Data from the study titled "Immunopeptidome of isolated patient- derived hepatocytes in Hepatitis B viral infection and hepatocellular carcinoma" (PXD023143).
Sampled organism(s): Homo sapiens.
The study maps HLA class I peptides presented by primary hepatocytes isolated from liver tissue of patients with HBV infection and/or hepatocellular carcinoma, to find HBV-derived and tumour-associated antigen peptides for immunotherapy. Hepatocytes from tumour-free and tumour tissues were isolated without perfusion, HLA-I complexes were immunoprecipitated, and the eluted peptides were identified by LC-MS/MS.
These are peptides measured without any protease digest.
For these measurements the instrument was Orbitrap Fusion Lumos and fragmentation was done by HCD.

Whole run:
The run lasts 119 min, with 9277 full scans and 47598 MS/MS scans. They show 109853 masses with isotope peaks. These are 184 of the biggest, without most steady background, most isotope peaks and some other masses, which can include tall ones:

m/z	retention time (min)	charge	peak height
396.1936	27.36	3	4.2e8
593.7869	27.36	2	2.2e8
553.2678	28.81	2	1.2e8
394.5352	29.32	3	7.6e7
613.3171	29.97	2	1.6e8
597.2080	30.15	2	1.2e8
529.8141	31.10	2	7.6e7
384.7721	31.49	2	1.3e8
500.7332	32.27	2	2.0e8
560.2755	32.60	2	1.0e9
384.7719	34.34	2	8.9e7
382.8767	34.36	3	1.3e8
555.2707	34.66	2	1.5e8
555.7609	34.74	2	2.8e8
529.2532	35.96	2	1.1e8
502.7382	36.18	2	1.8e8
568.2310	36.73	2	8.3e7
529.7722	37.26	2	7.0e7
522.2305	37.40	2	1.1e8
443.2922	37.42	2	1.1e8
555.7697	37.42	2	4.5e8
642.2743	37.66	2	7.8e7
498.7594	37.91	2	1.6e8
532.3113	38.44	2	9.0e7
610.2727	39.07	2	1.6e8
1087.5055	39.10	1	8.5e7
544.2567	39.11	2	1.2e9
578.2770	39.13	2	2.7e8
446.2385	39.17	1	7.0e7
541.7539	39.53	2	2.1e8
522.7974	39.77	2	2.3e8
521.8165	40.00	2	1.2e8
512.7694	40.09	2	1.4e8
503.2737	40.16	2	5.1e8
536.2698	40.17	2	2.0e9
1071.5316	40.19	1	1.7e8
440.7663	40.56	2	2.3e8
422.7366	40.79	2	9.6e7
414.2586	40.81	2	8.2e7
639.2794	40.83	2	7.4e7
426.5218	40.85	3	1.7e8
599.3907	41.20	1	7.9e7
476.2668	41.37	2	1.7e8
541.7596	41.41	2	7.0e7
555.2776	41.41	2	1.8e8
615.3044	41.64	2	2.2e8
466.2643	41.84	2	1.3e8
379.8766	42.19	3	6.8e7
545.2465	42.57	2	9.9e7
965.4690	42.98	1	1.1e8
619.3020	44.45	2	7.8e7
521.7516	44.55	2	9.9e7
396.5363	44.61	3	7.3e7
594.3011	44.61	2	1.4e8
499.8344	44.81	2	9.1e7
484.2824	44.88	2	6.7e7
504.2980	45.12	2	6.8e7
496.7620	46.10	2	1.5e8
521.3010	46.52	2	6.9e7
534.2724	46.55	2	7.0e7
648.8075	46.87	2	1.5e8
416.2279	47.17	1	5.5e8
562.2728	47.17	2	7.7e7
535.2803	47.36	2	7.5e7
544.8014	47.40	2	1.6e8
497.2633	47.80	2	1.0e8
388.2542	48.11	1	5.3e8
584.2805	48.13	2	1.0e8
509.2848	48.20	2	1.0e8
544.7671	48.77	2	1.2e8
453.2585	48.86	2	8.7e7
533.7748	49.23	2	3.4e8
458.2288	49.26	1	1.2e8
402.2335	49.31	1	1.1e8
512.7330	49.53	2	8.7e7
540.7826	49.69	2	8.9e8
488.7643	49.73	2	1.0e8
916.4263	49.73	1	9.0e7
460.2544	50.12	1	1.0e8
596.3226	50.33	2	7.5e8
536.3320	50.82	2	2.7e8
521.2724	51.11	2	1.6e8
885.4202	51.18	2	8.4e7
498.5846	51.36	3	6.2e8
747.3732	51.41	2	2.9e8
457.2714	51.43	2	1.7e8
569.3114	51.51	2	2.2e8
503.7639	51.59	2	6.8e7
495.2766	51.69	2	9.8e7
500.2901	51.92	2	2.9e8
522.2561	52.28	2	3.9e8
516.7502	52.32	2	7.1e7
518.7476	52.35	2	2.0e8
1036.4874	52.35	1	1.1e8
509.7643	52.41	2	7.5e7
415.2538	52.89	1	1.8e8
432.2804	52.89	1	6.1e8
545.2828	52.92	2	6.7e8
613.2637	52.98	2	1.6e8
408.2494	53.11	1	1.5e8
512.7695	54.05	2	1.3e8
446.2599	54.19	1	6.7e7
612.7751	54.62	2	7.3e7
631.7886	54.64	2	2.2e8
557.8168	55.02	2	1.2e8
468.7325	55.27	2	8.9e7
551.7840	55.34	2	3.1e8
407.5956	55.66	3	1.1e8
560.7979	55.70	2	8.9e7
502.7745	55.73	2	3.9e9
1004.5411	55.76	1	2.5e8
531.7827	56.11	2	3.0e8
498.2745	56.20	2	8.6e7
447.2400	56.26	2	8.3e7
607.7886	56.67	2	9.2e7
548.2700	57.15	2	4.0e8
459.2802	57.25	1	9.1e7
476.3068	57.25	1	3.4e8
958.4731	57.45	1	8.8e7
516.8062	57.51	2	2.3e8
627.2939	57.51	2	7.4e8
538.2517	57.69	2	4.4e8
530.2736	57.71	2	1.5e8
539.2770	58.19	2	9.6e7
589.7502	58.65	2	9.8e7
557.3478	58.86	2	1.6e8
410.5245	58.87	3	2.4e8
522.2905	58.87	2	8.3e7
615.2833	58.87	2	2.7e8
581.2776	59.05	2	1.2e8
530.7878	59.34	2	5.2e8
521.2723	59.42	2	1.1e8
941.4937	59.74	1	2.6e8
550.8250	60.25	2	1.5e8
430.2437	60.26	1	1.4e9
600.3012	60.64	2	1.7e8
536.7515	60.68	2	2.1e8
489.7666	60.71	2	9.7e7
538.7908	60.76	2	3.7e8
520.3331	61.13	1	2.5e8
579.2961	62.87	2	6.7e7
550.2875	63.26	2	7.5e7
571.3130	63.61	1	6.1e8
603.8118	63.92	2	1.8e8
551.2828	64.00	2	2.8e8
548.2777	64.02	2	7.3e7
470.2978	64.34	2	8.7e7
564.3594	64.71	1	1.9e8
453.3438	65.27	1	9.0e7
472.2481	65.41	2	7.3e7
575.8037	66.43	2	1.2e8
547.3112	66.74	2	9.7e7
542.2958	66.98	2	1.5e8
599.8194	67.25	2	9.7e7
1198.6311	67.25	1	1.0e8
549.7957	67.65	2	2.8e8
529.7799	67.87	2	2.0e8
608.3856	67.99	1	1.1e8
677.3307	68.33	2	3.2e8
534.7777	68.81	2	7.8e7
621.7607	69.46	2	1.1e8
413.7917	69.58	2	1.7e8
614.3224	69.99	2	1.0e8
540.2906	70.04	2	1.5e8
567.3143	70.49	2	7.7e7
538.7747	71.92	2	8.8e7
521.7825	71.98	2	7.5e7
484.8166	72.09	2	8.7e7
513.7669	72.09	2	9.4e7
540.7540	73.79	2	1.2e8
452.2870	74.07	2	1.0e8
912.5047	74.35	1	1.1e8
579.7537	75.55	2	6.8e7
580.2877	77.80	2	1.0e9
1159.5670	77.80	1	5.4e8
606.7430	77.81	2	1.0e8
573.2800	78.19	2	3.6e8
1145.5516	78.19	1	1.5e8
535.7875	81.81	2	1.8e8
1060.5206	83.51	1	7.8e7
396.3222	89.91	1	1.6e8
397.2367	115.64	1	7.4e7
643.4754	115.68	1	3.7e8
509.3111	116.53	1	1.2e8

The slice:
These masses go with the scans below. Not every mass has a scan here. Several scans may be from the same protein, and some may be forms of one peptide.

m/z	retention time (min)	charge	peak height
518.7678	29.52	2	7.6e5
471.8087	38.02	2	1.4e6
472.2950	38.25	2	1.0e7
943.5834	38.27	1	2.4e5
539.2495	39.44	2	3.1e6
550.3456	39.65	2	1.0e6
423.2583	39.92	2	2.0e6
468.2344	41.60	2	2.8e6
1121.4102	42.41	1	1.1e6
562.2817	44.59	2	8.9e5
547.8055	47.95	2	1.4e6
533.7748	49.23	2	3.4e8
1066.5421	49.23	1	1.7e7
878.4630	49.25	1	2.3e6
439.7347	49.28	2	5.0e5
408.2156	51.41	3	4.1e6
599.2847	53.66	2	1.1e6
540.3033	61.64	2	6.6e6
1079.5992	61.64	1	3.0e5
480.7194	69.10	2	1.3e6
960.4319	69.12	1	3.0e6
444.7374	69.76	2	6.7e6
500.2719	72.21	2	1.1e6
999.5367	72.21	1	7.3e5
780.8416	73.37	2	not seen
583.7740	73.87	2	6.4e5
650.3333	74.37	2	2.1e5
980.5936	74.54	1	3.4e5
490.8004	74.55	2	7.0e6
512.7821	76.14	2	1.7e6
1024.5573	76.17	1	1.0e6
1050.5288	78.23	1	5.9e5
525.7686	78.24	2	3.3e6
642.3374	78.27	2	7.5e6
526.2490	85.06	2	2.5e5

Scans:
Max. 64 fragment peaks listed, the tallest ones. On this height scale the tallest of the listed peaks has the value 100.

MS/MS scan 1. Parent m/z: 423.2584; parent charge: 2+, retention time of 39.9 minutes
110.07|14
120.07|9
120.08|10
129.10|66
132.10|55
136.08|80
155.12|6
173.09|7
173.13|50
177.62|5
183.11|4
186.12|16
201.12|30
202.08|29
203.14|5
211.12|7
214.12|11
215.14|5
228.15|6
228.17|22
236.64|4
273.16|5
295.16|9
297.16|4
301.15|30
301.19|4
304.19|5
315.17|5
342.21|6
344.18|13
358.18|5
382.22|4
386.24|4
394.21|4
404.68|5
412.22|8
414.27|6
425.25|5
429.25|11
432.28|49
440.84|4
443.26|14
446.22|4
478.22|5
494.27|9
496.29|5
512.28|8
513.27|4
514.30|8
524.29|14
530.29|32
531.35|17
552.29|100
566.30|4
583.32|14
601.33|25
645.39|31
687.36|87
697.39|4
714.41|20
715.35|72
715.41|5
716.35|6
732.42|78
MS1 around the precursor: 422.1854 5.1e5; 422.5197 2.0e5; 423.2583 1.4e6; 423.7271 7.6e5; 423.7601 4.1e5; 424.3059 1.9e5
Interpreted peaks:
132.10  y(1)
203.14  y(2)
304.19  y(3)
432.28  y(4)
531.35  y(5)
645.39  y(6)
732.42  y(7)
201.12  b(2)
315.17  b(3)
714.41  b(7)
414.27  y(4)-H2O
183.11  b(2)-H2O
297.16  b(3)-H2O
697.39  b(7)-NH3
173.13  a(2)
301.15  int(SNV)
301.19  int(KTA)
342.21  int(NVK)
429.25  int(SNVK)
443.26  int(NVKT)
Putative peptide: ISNVKTAL, 98%
Source protein: Cytoskeleton-associated protein 5 (CKAP5, Q14008)

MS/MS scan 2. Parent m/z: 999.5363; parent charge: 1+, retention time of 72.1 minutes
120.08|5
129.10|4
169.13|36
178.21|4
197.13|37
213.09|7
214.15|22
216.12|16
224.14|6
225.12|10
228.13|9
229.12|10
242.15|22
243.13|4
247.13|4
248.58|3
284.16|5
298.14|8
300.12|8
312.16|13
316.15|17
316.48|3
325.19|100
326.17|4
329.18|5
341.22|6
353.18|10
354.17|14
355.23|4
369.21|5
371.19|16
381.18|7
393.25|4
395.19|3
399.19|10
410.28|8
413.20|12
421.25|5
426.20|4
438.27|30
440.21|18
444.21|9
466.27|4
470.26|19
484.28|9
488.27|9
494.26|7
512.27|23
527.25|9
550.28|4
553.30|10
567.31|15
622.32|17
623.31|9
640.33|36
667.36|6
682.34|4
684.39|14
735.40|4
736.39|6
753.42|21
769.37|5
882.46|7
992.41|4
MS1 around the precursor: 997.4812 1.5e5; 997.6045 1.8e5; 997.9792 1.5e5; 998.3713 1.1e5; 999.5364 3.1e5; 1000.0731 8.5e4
Interpreted peaks:
247.13  y(2)
488.27  y(4)
684.39  y(6)
316.15  b(3)
413.20  b(4)
512.27  b(5)
640.33  b(6)
753.42  b(7)
882.46  b(8)
229.12  y(2)-H2O
470.26  y(4)-H2O
667.36  y(6)-NH3
395.19  b(4)-H2O
494.26  b(5)-H2O
622.32  b(6)-H2O
623.31  b(6)-NH3
735.40  b(7)-H2O
736.39  b(7)-NH3
484.28  a(5)
300.12  int(SDP)
312.16  int(DPV)
325.19  int(PVQ)
341.22  int(VQL)
353.18  int(QLE-H2O)
371.19  int(QLE)
399.19  int(SDPV)
438.27  int(PVQL)
440.21  int(DPVQ)
567.31  int(PVQLE)
Putative peptide: LSDPVQLEV, 99%
Source protein: Low affinity immunoglobulin gamma Fc region receptor III-A (FCGR3A, P08637) (or a close relative)

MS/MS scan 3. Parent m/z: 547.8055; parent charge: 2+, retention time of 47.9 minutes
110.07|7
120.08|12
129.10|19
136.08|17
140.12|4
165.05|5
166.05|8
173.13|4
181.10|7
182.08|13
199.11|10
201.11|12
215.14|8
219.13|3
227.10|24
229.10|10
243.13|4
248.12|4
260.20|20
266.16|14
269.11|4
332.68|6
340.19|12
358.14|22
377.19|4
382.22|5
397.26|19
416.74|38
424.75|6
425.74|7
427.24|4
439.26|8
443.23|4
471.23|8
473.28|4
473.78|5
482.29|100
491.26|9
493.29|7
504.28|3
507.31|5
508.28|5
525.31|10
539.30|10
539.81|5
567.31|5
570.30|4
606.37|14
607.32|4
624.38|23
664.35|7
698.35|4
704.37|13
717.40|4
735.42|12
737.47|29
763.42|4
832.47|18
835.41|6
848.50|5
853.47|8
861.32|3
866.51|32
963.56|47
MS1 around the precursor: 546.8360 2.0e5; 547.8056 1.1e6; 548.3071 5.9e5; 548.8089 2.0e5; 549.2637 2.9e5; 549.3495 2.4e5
Interpreted peaks:
260.20  y(2)
397.26  y(3)
525.31  y(4)
624.38  y(5)
737.47  y(6)
866.51  y(7)
963.56  y(8)
482.29  y(8)++
229.10  b(2)
358.14  b(3)
471.23  b(4)
570.30  b(5)
698.35  b(6)
835.41  b(7)
507.31  y(4)-H2O
508.28  y(4)-NH3
848.50  y(7)-H2O
424.75  y(7)-H2O++
473.28  y(8)-H2O++
201.11  a(2)
443.23  a(4)
539.30  precursor-NH3++
199.11  int(PE-CO)
215.14  int(EL-CO)
227.10  int(PE)
243.13  int(EL)
266.16  int(HK)
340.19  int(PEL)
439.26  int(PELV)
493.29  int(VQHK)
567.31  int(PELVQ)
704.37  int(PELVQH)
110.07  immonium H
Putative peptide: MPELVQHKL, 99%
Source protein: Cytoskeleton-associated protein 5 (CKAP5, Q14008)

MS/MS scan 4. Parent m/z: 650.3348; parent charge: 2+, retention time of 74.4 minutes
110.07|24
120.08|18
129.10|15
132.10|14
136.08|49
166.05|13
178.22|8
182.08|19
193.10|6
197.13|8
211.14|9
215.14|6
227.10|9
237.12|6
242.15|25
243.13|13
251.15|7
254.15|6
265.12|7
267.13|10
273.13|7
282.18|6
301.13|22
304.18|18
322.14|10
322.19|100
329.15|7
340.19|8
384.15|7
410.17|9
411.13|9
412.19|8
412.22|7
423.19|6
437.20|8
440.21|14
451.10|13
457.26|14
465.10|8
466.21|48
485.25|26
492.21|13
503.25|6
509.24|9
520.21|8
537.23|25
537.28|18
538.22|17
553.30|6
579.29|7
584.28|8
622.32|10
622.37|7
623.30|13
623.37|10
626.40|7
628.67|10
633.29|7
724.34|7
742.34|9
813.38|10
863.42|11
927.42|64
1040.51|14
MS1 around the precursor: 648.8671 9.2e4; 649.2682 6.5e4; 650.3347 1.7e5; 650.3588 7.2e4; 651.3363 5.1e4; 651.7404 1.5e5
Interpreted peaks:
132.10  y(1)
863.42  y(8)
211.14  b(2)
340.19  b(3)
584.28  b(5)
742.34  b(7)
813.38  b(8)
927.42  b(9)
1040.51  b(10)
242.15  y(2)-H2O
243.13  y(2)-NH3
724.34  b(7)-H2O
Putative peptide: LPEPM(+15.99)GTANIQL, 99%
Source protein: Basigin (BSG, P35613)

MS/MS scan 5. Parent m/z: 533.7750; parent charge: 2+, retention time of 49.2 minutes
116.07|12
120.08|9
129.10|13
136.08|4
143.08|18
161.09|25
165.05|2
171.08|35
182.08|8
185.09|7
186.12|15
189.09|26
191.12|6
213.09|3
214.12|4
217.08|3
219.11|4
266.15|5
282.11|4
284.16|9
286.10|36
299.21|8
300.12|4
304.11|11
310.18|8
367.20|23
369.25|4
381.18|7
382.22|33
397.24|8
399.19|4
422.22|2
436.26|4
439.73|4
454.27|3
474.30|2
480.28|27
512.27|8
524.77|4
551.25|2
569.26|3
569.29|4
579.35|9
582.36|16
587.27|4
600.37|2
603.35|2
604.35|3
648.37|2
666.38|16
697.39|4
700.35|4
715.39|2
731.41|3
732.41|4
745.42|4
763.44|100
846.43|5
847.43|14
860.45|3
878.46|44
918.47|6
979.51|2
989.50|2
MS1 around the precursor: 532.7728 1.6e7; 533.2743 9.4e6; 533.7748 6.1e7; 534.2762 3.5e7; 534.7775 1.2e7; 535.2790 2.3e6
Interpreted peaks:
182.08  y(1)
310.18  y(2)
367.20  y(3)
480.28  y(4)
579.35  y(5)
666.38  y(6)
763.44  y(7)
382.22  y(7)++
878.46  y(8)
439.73  y(8)++
979.51  y(9)
189.09  b(2)
304.11  b(3)
587.27  b(6)
700.35  b(7)
648.37  y(6)-H2O
745.42  y(7)-H2O
860.45  y(8)-H2O
171.08  b(2)-H2O
286.10  b(3)-H2O
569.26  b(6)-H2O
161.09  a(2)
524.77  precursor-H2O++
185.09  int(PS)
186.12  int(GK)
213.09  int(DP)
217.08  int(TD)
266.15  int(PSV-H2O)
282.11  int(DPS-H2O)
284.16  int(PSV)
299.21  int(LGK)
300.12  int(DPS)
397.24  int(PSVL)
399.19  int(DPSV)
454.27  int(PSVLG)
582.36  int(PSVLGK)
136.08  immonium Y
Putative peptide: STDPSVLGKY, 99%
Source protein: Transcription factor HES-1 (HES1, Q14469)
Apparently also in the isolation window: FADQEVRSL (2+), giving b(2) 219.11, y(4) 474.30, y(5) 603.35, y(6) 731.41, y(7) 846.43

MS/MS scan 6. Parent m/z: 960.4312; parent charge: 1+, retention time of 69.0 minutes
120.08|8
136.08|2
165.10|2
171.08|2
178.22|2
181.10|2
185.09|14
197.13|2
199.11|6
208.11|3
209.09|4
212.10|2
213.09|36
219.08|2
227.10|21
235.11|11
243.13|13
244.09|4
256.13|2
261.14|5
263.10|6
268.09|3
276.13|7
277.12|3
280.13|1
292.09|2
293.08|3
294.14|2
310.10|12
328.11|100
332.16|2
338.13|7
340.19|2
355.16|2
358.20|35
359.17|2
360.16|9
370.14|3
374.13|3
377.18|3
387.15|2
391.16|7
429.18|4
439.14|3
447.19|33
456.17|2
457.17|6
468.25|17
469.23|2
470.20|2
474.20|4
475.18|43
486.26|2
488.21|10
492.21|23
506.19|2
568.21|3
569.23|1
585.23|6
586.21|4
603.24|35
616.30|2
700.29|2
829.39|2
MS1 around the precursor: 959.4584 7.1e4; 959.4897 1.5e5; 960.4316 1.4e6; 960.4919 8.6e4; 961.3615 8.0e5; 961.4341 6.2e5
Interpreted peaks:
261.14  y(2)
358.20  y(3)
486.26  y(4)
213.09  b(2)
328.11  b(3)
475.18  b(4)
603.24  b(5)
700.29  b(6)
243.13  y(2)-H2O
340.19  y(3)-H2O
468.25  y(4)-H2O
469.23  y(4)-NH3
616.30  y(5)-NH3
457.17  b(4)-H2O
585.23  b(5)-H2O
586.21  b(5)-NH3
185.09  a(2)
447.19  a(4)
199.11  int(PE-CO)
209.09  int(PE-H2O)
227.10  int(PE)
235.11  int(DF-CO)
263.10  int(DF)
276.13  int(FQ)
355.16  int(QPE)
360.16  int(PDF)
391.16  int(DFQ)
488.21  int(PDFQ)
120.08  immonium F
Putative peptide: DPDFQPEL, 99%
Source protein: Thioredoxin-like protein 1 (TXNL1, O43396)

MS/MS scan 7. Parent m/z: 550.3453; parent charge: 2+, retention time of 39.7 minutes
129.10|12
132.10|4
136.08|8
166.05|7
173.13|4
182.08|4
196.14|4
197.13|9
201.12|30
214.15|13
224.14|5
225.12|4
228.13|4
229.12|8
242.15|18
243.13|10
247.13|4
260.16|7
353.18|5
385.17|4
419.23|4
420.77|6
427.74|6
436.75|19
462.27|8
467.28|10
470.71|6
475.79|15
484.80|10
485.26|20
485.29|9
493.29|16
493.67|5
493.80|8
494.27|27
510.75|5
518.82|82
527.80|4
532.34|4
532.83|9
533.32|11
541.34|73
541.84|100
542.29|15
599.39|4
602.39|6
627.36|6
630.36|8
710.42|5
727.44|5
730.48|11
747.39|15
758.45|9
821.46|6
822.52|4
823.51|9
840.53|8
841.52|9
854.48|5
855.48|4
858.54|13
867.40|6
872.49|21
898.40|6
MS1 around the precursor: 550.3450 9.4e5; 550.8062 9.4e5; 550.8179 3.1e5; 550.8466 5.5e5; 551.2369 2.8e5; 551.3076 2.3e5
Interpreted peaks:
132.10  y(1)
260.16  y(2)
602.39  y(5)
730.48  y(6)
858.54  y(7)
242.15  b(2)
727.44  b(6)
840.53  b(7)
420.77  b(7)++
484.80  b(8)++
243.13  y(2)-NH3
841.52  y(7)-NH3
224.14  b(2)-H2O
225.12  b(2)-NH3
353.18  b(3)-NH3
710.42  b(6)-NH3
822.52  b(7)-H2O
823.51  b(7)-NH3
475.79  b(8)-H2O++
214.15  a(2)
541.34  precursor-H2O++
541.84  precursor-NH3++
Putative peptide: QLQKKTLQL, 99%
Source protein: TRAF3-interacting JNK-activating modulator (TRAF3IP3, Q9Y228)
Apparently also in the isolation window: DLNKRVQDL (2+), giving b(2) 229.12, y(2) 247.13, b(5) 627.36, y(5) 630.36, y(6) 758.45, b(7) 854.48, y(7) 872.49

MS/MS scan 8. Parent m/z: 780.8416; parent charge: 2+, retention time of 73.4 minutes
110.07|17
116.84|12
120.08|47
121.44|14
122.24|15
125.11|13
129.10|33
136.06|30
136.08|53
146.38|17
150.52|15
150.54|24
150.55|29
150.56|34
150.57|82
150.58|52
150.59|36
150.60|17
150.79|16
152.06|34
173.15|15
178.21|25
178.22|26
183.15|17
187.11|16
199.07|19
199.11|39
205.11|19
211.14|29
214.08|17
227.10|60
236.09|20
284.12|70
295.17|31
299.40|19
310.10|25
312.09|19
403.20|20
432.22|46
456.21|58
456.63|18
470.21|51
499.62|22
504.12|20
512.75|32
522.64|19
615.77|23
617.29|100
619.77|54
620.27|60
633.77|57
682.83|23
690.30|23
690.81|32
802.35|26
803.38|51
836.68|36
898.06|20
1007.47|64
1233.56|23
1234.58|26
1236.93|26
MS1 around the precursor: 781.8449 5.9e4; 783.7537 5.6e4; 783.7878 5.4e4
Interpreted peaks:
295.17  y(2)
432.22  y(3)
803.38  y(6)
1007.47  y(8)
1233.56  y(10)
617.29  y(10)++
199.07  b(2)
633.77  b(11)++
690.30  b(12)++
310.10  b(3)-H2O
284.12  int(PEG)
110.07  immonium H
120.08  immonium F
136.08  immonium Y
690.81  b(12)++ isotope
1234.58  y(10) isotope
Putative peptide: (-17.03)-QSEPEGFSHFHLY, 99%
Source protein: TBC1 domain family member 22B (TBC1D22B, Q9NU19)

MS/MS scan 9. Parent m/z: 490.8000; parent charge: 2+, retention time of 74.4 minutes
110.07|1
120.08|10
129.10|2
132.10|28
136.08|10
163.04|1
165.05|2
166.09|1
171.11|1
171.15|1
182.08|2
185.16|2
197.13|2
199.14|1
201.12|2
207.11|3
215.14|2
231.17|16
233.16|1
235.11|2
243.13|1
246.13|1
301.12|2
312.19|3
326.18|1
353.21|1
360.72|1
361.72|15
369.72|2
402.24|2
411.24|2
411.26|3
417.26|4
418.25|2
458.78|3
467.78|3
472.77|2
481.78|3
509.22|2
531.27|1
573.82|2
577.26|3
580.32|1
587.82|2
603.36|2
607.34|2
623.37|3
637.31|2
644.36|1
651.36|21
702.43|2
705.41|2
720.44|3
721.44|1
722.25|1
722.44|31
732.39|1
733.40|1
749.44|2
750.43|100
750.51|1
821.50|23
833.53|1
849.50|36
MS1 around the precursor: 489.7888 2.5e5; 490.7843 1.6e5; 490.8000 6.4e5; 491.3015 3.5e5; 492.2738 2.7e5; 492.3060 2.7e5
Interpreted peaks:
132.10  y(1)
231.17  y(2)
720.44  y(6)
833.53  y(7)
417.26  b(3)
580.32  b(4)
651.36  b(5)
326.18  b(5)++
750.43  b(6)
849.50  b(7)
733.40  b(6)-NH3
233.16  a(2)
623.37  a(5)
722.44  a(6)
821.50  a(7)
171.11  int(AV)
171.15  int(VV-CO)
199.14  int(VV)
207.11  int(YA-CO)
235.11  int(YA)
120.08  immonium F
136.08  immonium Y
Putative peptide: FLRYAVVL, 99%
Source protein: Stearoyl-CoA desaturase (SCD, O00767)

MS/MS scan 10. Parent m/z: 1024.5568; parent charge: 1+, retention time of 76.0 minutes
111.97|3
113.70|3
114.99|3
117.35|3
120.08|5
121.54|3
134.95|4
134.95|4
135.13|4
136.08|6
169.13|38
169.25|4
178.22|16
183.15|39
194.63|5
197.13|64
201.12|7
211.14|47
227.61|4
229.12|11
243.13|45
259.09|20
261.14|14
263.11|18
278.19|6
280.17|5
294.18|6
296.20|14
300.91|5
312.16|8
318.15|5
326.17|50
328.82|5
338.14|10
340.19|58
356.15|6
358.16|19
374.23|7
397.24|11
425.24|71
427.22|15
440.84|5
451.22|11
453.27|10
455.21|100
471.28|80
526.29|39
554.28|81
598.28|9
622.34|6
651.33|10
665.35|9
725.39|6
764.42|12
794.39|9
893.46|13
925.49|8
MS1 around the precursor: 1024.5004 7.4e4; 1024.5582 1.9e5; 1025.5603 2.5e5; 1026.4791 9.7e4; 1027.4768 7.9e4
Interpreted peaks:
261.14  y(2)
374.23  y(3)
471.28  y(4)
925.49  y(8)
197.13  b(2)
296.20  b(3)
425.24  b(4)
554.28  b(5)
651.33  b(6)
764.42  b(7)
893.46  b(8)
243.13  y(2)-H2O
453.27  y(4)-H2O
169.13  a(2)
397.24  a(4)
526.29  a(5)
326.17  int(PVE)
338.14  int(EEP-H2O)
340.19  int(EPL)
356.15  int(EEP)
358.16  int(VEE)
455.21  int(PVEE)
Putative peptide: VPVEEPLEL, 99%
Source protein: Homeobox protein SIX5 (SIX5, Q8N196)

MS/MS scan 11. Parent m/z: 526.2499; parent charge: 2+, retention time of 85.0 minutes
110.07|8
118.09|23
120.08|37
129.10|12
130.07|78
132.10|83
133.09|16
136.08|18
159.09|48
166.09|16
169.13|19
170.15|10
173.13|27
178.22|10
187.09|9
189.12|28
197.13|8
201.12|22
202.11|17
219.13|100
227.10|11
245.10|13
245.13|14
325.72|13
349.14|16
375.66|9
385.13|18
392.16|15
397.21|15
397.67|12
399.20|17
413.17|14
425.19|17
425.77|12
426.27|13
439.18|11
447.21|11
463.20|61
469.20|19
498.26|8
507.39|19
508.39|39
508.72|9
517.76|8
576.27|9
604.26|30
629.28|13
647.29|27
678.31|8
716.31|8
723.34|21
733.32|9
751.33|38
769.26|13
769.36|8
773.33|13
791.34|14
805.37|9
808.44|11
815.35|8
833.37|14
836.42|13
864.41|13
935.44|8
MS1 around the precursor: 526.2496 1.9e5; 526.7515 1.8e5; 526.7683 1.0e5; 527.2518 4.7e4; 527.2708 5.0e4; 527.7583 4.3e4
Interpreted peaks:
132.10  y(1)
219.13  y(2)
245.10  b(2)
392.16  b(3)
463.20  b(4)
647.29  b(6)
833.37  b(7)
201.12  y(2)-H2O
399.20  b(4)-CH4SO
629.28  b(6)-H2O
769.36  b(7)-CH4SO
815.35  b(7)-H2O
805.37  a(7)
120.08  immonium F
159.09  immonium W
Putative peptide: M(+15.99)PFAPSWSL, 99%
Source protein: Transmembrane protein 94 (TMEM94, Q12767)

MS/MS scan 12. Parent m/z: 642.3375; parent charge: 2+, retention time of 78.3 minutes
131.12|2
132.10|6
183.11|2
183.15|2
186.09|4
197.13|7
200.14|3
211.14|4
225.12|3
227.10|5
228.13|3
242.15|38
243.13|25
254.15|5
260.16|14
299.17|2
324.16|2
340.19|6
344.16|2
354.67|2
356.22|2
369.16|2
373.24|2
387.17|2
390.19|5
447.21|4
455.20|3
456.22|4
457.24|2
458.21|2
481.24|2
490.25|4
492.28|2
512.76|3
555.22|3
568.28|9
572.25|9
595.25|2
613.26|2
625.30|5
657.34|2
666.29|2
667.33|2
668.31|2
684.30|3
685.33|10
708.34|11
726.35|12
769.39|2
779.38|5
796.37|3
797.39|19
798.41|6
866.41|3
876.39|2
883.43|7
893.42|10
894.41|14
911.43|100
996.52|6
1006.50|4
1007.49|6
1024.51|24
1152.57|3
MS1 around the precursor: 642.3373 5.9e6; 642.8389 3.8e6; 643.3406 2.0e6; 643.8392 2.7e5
Compared with scan 4, this peptide measures about 15.99 Da lighter. The peaks in common include that scan's b(2), b(3) and y(1). Moved by the same mass: scan 4's b(5) to 568.28, b(7) to 726.35, b(8) to 797.39, b(9) to 911.43, b(10) to 1024.51.
Interpreted peaks:
132.10  y(1)
260.16  y(2)
373.24  y(3)
211.14  b(2)
340.19  b(3)
568.28  b(5)
625.30  b(6)
726.35  b(7)
797.39  b(8)
911.43  b(9)
1024.51  b(10)
1152.57  b(11)
242.15  y(2)-H2O
243.13  y(2)-NH3
356.22  y(3)-NH3
708.34  b(7)-H2O
779.38  b(8)-H2O
893.42  b(9)-H2O
894.41  b(9)-NH3
1006.50  b(10)-H2O
1007.49  b(10)-NH3
183.15  a(2)
769.39  a(8)
883.43  a(9)
996.52  a(10)
186.09  int(AN)
200.14  int(NI-CO)
227.10  int(PE)
228.13  int(NI)
299.17  int(ANI)
324.16  int(PEP)
344.16  int(GTAN)
387.17  int(PMGT)
455.20  int(PEPM)
458.21  int(PMGTA)
572.25  int(PMGTAN)
613.26  int(PEPMGT)
Putative peptide: LPEPMGTANIQL, 95% or PLEPMGTANIQL, 5%
The peaks leave doubt about the order of one residue pair.
Source protein: Basigin (BSG, P35613)

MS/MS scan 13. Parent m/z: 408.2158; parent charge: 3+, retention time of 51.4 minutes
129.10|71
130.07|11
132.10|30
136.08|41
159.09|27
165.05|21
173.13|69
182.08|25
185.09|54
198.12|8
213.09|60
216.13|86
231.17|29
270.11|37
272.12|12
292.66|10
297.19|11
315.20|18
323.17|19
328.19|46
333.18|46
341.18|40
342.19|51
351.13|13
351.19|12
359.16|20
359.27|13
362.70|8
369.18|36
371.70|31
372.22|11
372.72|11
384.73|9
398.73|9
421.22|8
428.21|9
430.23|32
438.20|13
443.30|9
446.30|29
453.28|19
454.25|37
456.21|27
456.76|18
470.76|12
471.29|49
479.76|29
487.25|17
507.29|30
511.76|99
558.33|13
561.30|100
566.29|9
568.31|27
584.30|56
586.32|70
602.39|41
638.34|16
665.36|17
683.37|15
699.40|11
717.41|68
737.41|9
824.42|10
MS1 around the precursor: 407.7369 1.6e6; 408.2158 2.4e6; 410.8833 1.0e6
Interpreted peaks:
182.08  y(1)
454.25  y(6)++
511.76  y(7)++
561.30  y(8)++
371.70  b(6)++
362.70  b(6)-H2O++
173.13  a(2)
136.08  immonium Y
159.09  immonium W
Putative peptide: TVDRNRLWY, 99%
Source protein: Leucine-rich repeat-containing protein 28 (LRRC28, Q86X40)
Apparently also in the isolation window: PDGVSKVL (2+), giving y(1) 132.10, b(2) 213.09, y(2) 231.17, b(3) 270.11, y(3) 359.27, b(4) 369.18, y(4) 446.30, b(5) 456.21, b(6) 584.30, y(6) 602.39, b(7) 683.37, y(7) 717.41

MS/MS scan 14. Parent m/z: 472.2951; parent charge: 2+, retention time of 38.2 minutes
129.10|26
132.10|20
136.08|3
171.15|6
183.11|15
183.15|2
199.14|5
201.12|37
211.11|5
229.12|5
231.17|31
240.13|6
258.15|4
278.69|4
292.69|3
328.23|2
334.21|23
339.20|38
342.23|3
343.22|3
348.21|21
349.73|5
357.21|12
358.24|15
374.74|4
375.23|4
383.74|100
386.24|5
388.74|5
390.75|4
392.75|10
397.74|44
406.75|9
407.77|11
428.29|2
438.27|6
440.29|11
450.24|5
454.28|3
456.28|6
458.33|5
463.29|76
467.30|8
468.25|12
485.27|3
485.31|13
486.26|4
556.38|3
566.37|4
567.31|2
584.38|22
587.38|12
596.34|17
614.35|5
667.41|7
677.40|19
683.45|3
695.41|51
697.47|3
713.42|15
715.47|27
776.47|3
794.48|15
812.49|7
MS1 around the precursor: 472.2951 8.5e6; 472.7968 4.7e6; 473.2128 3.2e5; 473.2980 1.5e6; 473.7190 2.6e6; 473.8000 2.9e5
Interpreted peaks:
132.10  y(1)
231.17  y(2)
458.33  y(4)
587.38  y(5)
715.47  y(6)
358.24  y(6)++
407.77  y(7)++
229.12  b(2)
357.21  b(3)
486.26  b(4)
614.35  b(5)
713.42  b(6)
812.49  b(7)
406.75  b(7)++
697.47  y(6)-H2O
349.73  y(6)-NH3++
211.11  b(2)-H2O
339.20  b(3)-H2O
468.25  b(4)-H2O
596.34  b(5)-H2O
695.41  b(6)-H2O
348.21  b(6)-H2O++
794.48  b(7)-H2O
397.74  b(7)-H2O++
201.12  a(2)
463.29  precursor-H2O++
171.15  int(VV-CO)
199.14  int(VV)
240.13  int(KE-H2O)
258.15  int(KE)
386.24  int(KEK)
456.28  int(EKVV)
485.31  int(VKEK)
Putative peptide: EVKEKVVL, 99%
Source protein: Periplakin (PPL, O60437)

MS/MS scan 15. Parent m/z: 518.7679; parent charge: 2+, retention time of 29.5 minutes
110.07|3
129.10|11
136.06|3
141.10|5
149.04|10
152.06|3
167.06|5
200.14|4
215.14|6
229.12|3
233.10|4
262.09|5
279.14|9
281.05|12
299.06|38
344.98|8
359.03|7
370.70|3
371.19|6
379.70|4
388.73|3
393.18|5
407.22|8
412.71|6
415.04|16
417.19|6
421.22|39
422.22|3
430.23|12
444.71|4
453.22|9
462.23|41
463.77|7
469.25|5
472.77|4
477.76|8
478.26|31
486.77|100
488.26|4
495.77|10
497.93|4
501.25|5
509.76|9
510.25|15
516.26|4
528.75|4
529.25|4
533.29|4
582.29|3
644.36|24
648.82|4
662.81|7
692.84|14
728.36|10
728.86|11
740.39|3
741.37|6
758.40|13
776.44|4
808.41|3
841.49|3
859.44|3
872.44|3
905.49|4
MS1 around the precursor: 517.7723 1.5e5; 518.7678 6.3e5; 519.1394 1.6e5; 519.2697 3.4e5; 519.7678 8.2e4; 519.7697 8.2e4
Interpreted peaks:
279.14  y(2)
393.18  y(3)
776.44  y(6)
388.73  y(6)++
905.49  y(7)
417.19  b(3)
516.26  b(4)
644.36  b(5)
758.40  b(6)
379.70  b(6)++
453.22  b(7)++
215.14  y(2)-CH4SO
841.49  y(7)-CH4SO
740.39  b(6)-H2O
741.37  b(6)-NH3
370.70  b(6)-H2O++
371.19  b(6)-NH3++
444.71  b(7)-NH3++
233.10  a(2)
488.26  a(4)
486.77  precursor-CH4SO++
509.76  precursor-H2O++
510.25  precursor-NH3++
Putative peptide: MERVKNM(+15.99)I, 65% or MERVKNM(+15.99)L, 30%
The I/L forms fit the peaks equally well.
Source protein: UDP-glucuronosyltransferase 2B11 (UGT2B11, O75310) (or a close relative)

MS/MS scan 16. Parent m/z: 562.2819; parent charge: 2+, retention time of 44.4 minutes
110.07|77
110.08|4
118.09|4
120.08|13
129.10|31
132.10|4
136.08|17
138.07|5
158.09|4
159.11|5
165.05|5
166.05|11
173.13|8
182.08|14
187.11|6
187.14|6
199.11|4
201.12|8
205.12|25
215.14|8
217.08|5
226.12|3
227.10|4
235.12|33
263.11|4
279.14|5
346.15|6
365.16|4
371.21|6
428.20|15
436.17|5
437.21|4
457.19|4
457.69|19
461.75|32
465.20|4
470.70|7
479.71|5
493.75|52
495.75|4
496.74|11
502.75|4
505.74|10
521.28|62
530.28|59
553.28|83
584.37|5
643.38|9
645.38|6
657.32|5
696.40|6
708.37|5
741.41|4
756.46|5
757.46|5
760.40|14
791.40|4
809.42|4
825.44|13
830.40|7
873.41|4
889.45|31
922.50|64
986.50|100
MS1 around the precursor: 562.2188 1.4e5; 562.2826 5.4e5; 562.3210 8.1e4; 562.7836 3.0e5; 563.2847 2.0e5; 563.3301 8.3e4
Interpreted peaks:
132.10  y(1)
279.14  y(2)
645.38  y(5)
760.40  y(6)
889.45  y(7)
986.50  y(8)
493.75  y(8)++
235.12  b(2)
496.74  b(8)++
215.14  y(2)-CH4SO
696.40  y(6)-CH4SO
825.44  y(7)-CH4SO
922.50  y(8)-CH4SO
461.75  y(8)-CH4SO++
346.15  b(3)-H2O
530.28  precursor-CH4SO++
553.28  precursor-H2O++
199.11  int(PE-CO)
227.10  int(PE)
708.37  int(PEDRPL)
110.07  immonium H
Putative peptide: HPEDRPLM(+15.99)L, 99%
Source protein: Period circadian protein homolog 1 (PER1, O15534)

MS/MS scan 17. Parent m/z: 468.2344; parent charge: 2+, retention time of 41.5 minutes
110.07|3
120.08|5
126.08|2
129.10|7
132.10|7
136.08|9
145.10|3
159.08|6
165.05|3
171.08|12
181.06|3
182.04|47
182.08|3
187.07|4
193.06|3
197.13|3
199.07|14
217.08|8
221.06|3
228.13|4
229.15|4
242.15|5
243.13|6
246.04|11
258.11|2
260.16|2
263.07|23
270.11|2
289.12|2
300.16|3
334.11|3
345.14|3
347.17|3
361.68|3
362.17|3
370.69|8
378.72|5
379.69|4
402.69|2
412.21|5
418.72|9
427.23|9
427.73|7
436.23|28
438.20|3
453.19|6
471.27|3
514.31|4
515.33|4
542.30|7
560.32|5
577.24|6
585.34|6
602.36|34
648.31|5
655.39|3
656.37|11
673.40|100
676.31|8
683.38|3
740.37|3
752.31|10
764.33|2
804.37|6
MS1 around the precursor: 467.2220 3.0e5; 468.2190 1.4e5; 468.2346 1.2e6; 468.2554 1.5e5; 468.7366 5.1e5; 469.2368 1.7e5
Interpreted peaks:
132.10  y(1)
260.16  y(2)
515.33  y(4)
602.36  y(5)
673.40  y(6)
263.07  b(2)
334.11  b(3)
577.24  b(5)
289.12  b(5)++
676.31  b(6)
804.37  b(7)
402.69  b(7)++
242.15  y(2)-H2O
243.13  y(2)-NH3
585.34  y(5)-NH3
655.39  y(6)-H2O
656.37  y(6)-NH3
199.07  b(2)-CH4SO
270.11  b(3)-CH4SO
740.37  b(7)-CH4SO
648.31  a(6)
436.23  precursor-CH4SO++
159.08  int(AS)
228.13  int(VQ)
471.27  int(SRVQ)
Putative peptide: DM(+15.99)ASRVQL, 99%
Source protein: COP9 signalosome complex subunit 3 (COPS3, Q9UNS2)

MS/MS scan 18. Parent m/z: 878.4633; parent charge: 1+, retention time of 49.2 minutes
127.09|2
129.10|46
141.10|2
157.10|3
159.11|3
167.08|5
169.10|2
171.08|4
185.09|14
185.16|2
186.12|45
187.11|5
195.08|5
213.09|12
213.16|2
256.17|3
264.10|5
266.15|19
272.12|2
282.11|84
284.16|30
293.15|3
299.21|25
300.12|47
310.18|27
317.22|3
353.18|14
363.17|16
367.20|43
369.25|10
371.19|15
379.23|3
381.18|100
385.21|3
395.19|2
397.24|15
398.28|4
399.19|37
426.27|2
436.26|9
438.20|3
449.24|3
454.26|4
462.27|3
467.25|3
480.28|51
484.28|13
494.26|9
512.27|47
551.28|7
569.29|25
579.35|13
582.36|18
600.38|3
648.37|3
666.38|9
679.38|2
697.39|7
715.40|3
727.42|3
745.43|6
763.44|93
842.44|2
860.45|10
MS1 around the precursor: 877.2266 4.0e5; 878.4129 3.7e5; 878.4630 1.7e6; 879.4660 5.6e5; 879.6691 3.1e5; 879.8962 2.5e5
Against scan 5, this peptide measures about 188.08 Da lighter. The peaks in common include that scan's y(2), y(3), y(4), y(5), y(6) and y(7). Moved by the same mass: that scan's b(6) to 399.19 (b(4) here), b(7) to 512.27 (b(5) here).
Interpreted peaks:
310.18  y(2)
367.20  y(3)
480.28  y(4)
579.35  y(5)
666.38  y(6)
763.44  y(7)
213.09  b(2)
300.12  b(3)
399.19  b(4)
512.27  b(5)
569.29  b(6)
697.39  b(7)
462.27  y(4)-H2O
648.37  y(6)-H2O
745.43  y(7)-H2O
381.18  b(4)-H2O
494.26  b(5)-H2O
551.28  b(6)-H2O
679.38  b(7)-H2O
185.09  a(2)
272.12  a(3)
371.19  a(4)
484.28  a(5)
860.45  precursor-H2O
159.11  int(SV-CO)
169.10  int(SV-H2O)
185.16  int(VL-CO)
186.12  int(GK)
187.11  int(SV)
213.16  int(VL)
266.15  int(PSV-H2O)
284.16  int(PSV)
299.21  int(LGK)
397.24  int(PSVL)
398.28  int(VLGK)
454.26  int(PSVLG)
582.36  int(PSVLGK)
Putative peptide: DPSVLGKY, 99%
Source protein: Transcription factor HES-1 (HES1, Q14469)

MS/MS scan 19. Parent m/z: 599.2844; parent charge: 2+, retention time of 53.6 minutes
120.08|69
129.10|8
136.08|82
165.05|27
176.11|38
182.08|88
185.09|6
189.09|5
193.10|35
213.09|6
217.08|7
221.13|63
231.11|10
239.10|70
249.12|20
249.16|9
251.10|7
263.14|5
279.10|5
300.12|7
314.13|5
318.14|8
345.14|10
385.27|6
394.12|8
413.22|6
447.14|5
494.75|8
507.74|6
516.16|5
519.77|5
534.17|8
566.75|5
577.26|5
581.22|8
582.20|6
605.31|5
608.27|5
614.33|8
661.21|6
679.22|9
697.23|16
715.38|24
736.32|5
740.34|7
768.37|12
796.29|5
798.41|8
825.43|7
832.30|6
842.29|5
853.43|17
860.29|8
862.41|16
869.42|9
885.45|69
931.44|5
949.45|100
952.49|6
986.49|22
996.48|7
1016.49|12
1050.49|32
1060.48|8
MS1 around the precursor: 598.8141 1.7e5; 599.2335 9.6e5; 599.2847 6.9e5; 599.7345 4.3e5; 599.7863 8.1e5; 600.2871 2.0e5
Interpreted peaks:
182.08  y(1)
345.14  y(2)
614.33  y(4)
715.38  y(5)
862.41  y(6)
949.45  y(7)
1050.49  y(8)
249.12  b(2)
740.34  b(6)
853.43  b(7)
1016.49  b(8)
798.41  y(6)-CH4SO
885.45  y(7)-CH4SO
931.44  y(7)-H2O
986.49  y(8)-CH4SO
231.11  b(2)-H2O
318.14  b(3)-H2O
952.49  b(8)-CH4SO
221.13  a(2)
825.43  a(7)
189.09  int(TS)
120.08  immonium F
136.08  immonium Y
Putative peptide: FTSM(+15.99)TRLYY, 99%
Source protein: Ras-related protein Rab-7L1 (RAB29, O14966)

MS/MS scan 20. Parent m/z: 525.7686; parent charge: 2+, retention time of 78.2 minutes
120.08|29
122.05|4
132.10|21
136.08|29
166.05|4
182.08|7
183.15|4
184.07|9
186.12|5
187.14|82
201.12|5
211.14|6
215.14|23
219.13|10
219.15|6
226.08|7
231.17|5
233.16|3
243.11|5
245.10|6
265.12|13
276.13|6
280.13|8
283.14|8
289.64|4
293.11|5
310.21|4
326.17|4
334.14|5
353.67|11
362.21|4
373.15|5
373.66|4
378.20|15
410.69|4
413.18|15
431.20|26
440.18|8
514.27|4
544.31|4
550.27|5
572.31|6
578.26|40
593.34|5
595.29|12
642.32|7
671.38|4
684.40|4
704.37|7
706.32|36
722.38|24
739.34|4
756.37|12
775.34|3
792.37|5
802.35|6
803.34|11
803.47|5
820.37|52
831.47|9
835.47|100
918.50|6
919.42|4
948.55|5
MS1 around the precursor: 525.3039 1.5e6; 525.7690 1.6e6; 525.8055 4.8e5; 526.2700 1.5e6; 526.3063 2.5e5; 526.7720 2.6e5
Interpreted peaks:
132.10  y(1)
231.17  y(2)
245.10  b(2)
431.20  b(4)
578.26  b(5)
706.32  b(6)
820.37  b(7)
413.18  b(4)-H2O
514.27  b(5)-CH4SO
642.32  b(6)-CH4SO
756.37  b(7)-CH4SO
802.35  b(7)-H2O
803.34  b(7)-NH3
550.27  a(5)
792.37  a(7)
120.08  immonium F
Putative peptide: M(+15.99)PSVFQNVL, 98%
Source protein: Zinc finger protein 217 (ZNF217, O75362)
Apparently also in the isolation window: TLLERAFSL (2+), giving b(2) 215.14, y(2) 219.13, y(5) 593.34, b(6) 684.40, y(6) 722.38, b(7) 831.47, y(7) 835.47, b(8) 918.50, y(8) 948.55

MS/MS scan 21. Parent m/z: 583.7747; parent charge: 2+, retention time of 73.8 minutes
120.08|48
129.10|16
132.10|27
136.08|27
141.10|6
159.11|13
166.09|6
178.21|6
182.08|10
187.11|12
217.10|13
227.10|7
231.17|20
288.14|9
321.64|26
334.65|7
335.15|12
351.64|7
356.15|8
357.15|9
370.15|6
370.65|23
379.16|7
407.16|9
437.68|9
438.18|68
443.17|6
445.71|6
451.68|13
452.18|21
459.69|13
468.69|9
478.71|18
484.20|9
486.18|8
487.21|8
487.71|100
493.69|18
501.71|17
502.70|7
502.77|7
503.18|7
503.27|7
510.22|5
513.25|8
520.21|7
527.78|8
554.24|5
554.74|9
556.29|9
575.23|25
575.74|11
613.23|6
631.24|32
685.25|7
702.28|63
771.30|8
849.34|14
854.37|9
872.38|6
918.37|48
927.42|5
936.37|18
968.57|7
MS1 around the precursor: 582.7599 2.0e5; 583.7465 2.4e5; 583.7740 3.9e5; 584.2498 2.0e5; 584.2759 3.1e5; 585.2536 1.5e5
Interpreted peaks:
132.10  y(1)
231.17  y(2)
503.18  b(4)
631.24  b(5)
702.28  b(6)
849.34  b(7)
936.37  b(8)
613.23  b(5)-H2O
685.25  b(6)-NH3
872.38  b(8)-CH4SO
918.37  b(8)-H2O
217.10  a(2)
356.15  int(PEE)
484.20  int(PEEQ)
120.08  immonium F
Putative peptide: M(+15.99)PEEQAFSVL, 99%
Source protein: Rab GTPase-activating protein 1 (RABGAP1, Q9Y3P9)

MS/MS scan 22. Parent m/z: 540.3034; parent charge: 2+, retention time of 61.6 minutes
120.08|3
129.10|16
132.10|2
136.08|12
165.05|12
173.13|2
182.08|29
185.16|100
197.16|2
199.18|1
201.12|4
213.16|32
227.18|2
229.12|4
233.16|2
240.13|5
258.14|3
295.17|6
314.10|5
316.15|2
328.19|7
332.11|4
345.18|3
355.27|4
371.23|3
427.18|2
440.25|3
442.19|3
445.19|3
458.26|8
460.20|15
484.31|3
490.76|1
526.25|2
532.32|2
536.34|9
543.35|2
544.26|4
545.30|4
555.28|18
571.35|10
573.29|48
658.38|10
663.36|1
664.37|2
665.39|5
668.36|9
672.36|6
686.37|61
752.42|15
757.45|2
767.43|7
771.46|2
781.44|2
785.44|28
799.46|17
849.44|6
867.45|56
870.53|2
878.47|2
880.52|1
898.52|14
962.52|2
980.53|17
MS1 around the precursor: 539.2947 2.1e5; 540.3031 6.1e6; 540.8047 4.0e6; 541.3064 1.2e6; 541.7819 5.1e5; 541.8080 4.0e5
Interpreted peaks:
182.08  y(1)
295.17  y(2)
536.34  y(4)
665.39  y(5)
752.42  y(6)
867.45  y(7)
980.53  y(8)
213.16  b(2)
328.19  b(3)
544.26  b(5)
672.36  b(6)
785.44  b(7)
898.52  b(8)
849.44  y(7)-H2O
962.52  y(8)-H2O
526.25  b(5)-H2O
767.43  b(7)-H2O
880.52  b(8)-H2O
185.16  a(2)
757.45  a(7)
870.53  a(8)
199.18  int(LL-CO)
201.12  int(LD-CO)
227.18  int(LL)
229.12  int(LD)
240.13  int(EK-H2O)
258.14  int(EK)
314.10  int(DSE-H2O)
316.15  int(LDS)
332.11  int(DSE)
345.18  int(SEK)
355.27  int(KLL)
371.23  int(EKL)
445.19  int(LDSE)
458.26  int(SEKL)
460.20  int(DSEK)
484.31  int(EKLL)
136.08  immonium Y
Putative peptide: VLDSEKLLY, 99%
Source protein: Periplakin (PPL, O60437)

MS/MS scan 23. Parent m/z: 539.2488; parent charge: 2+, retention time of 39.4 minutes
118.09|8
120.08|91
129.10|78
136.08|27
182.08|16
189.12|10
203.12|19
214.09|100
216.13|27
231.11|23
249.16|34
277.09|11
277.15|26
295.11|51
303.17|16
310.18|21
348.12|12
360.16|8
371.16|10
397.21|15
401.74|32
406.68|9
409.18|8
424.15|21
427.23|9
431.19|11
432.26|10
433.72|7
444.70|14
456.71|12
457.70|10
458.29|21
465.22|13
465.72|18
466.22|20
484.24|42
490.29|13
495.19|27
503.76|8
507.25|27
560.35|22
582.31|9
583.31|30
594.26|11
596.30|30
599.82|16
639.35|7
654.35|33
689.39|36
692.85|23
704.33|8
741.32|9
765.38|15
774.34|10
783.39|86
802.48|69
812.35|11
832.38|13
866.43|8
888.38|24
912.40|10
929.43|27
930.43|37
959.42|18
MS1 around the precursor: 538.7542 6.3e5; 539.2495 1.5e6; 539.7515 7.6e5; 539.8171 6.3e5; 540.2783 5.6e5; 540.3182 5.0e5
Interpreted peaks:
182.08  y(1)
310.18  y(2)
397.21  y(3)
484.24  y(4)
583.31  y(5)
654.35  y(6)
783.39  y(7)
930.43  y(8)
465.72  y(8)++
295.11  b(2)
424.15  b(3)
495.19  b(4)
594.26  b(5)
765.38  y(7)-H2O
866.43  y(8)-CH4SO
912.40  y(8)-H2O
433.72  y(8)-CH4SO++
456.71  y(8)-H2O++
231.11  b(2)-CH4SO
360.16  b(3)-CH4SO
431.19  b(4)-CH4SO
704.33  b(7)-CH4SO
507.25  precursor-CH4SO++
303.17  int(SSK)
348.12  int(M(+15.99)EA)
120.08  immonium F
136.08  immonium Y
466.22  y(8)++ isotope
Putative peptide: FM(+15.99)EAVSSKY, 99%
Source protein: NADP-dependent malic enzyme (ME1, P48163)
Apparently also in the isolation window: YLLEKSRAV (2+), giving y(1) 118.09, y(2) 189.12, b(2) 277.15, y(4) 432.26, y(5) 560.35, y(6) 689.39, y(7) 802.48

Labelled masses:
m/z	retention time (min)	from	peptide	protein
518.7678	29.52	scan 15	MERVKNM(+15.99)I (I or L uncertain)	UGT2B11 (or a close relative)
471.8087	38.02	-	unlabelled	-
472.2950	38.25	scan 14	EVKEKVVL	PPL
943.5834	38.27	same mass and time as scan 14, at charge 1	EVKEKVVL	PPL
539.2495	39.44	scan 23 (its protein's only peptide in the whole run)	FM(+15.99)EAVSSKY	ME1 (rests on one peptide)
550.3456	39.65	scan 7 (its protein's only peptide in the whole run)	QLQKKTLQL	TRAF3IP3 (rests on one peptide)
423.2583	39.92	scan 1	ISNVKTAL	CKAP5
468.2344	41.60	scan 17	DM(+15.99)ASRVQL	COPS3
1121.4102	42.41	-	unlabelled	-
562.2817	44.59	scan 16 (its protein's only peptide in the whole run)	HPEDRPLM(+15.99)L	PER1 (rests on one peptide)
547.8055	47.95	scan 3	MPELVQHKL	CKAP5
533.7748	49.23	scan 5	STDPSVLGKY	HES1
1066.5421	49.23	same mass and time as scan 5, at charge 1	STDPSVLGKY	HES1
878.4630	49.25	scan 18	DPSVLGKY	HES1
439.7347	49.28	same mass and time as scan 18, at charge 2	DPSVLGKY	HES1
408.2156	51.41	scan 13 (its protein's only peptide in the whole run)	TVDRNRLWY	LRRC28 (rests on one peptide)
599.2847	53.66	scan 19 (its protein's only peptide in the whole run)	FTSM(+15.99)TRLYY	RAB29 (rests on one peptide)
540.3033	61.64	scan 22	VLDSEKLLY	PPL
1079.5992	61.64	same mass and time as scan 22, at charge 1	VLDSEKLLY	PPL
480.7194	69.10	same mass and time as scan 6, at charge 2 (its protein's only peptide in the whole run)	DPDFQPEL	TXNL1 (rests on one peptide)
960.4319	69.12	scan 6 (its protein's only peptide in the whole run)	DPDFQPEL	TXNL1 (rests on one peptide)
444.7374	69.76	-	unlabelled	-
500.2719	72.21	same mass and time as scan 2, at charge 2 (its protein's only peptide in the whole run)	LSDPVQLEV	FCGR3A (or a close relative) (rests on one peptide)
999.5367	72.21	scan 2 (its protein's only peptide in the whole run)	LSDPVQLEV	FCGR3A (or a close relative) (rests on one peptide)
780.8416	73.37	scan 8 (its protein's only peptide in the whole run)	(-17.03)-QSEPEGFSHFHLY	TBC1D22B (rests on one peptide)
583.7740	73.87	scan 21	M(+15.99)PEEQAFSVL	RABGAP1
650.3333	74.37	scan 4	LPEPM(+15.99)GTANIQL	BSG
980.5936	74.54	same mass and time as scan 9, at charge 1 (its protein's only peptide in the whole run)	FLRYAVVL	SCD (rests on one peptide)
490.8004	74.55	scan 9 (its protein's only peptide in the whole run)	FLRYAVVL	SCD (rests on one peptide)
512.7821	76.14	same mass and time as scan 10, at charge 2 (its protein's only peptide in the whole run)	VPVEEPLEL	SIX5 (rests on one peptide)
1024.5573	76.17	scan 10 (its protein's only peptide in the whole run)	VPVEEPLEL	SIX5 (rests on one peptide)
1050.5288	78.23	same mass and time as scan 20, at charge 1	M(+15.99)PSVFQNVL	ZNF217
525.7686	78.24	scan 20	M(+15.99)PSVFQNVL	ZNF217
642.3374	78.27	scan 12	LPEPMGTANIQL	BSG
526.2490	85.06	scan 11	M(+15.99)PFAPSWSL	TMEM94

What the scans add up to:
- Scans 1 and 3: 2 peptides of Cytoskeleton-associated protein 5 (CKAP5, Q14008). These scans cover residues 757-764 and 1502-1510 of its 2032 residues.
- Scans 5 and 18: 2 peptides of Transcription factor HES-1 (HES1, Q14469). These scans cover residues 101-110 of its 280 residues.
- Scans 14 and 22: 2 peptides of Periplakin (PPL, O60437). These scans cover residues 75-83 and 1494-1501 of its 1756 residues.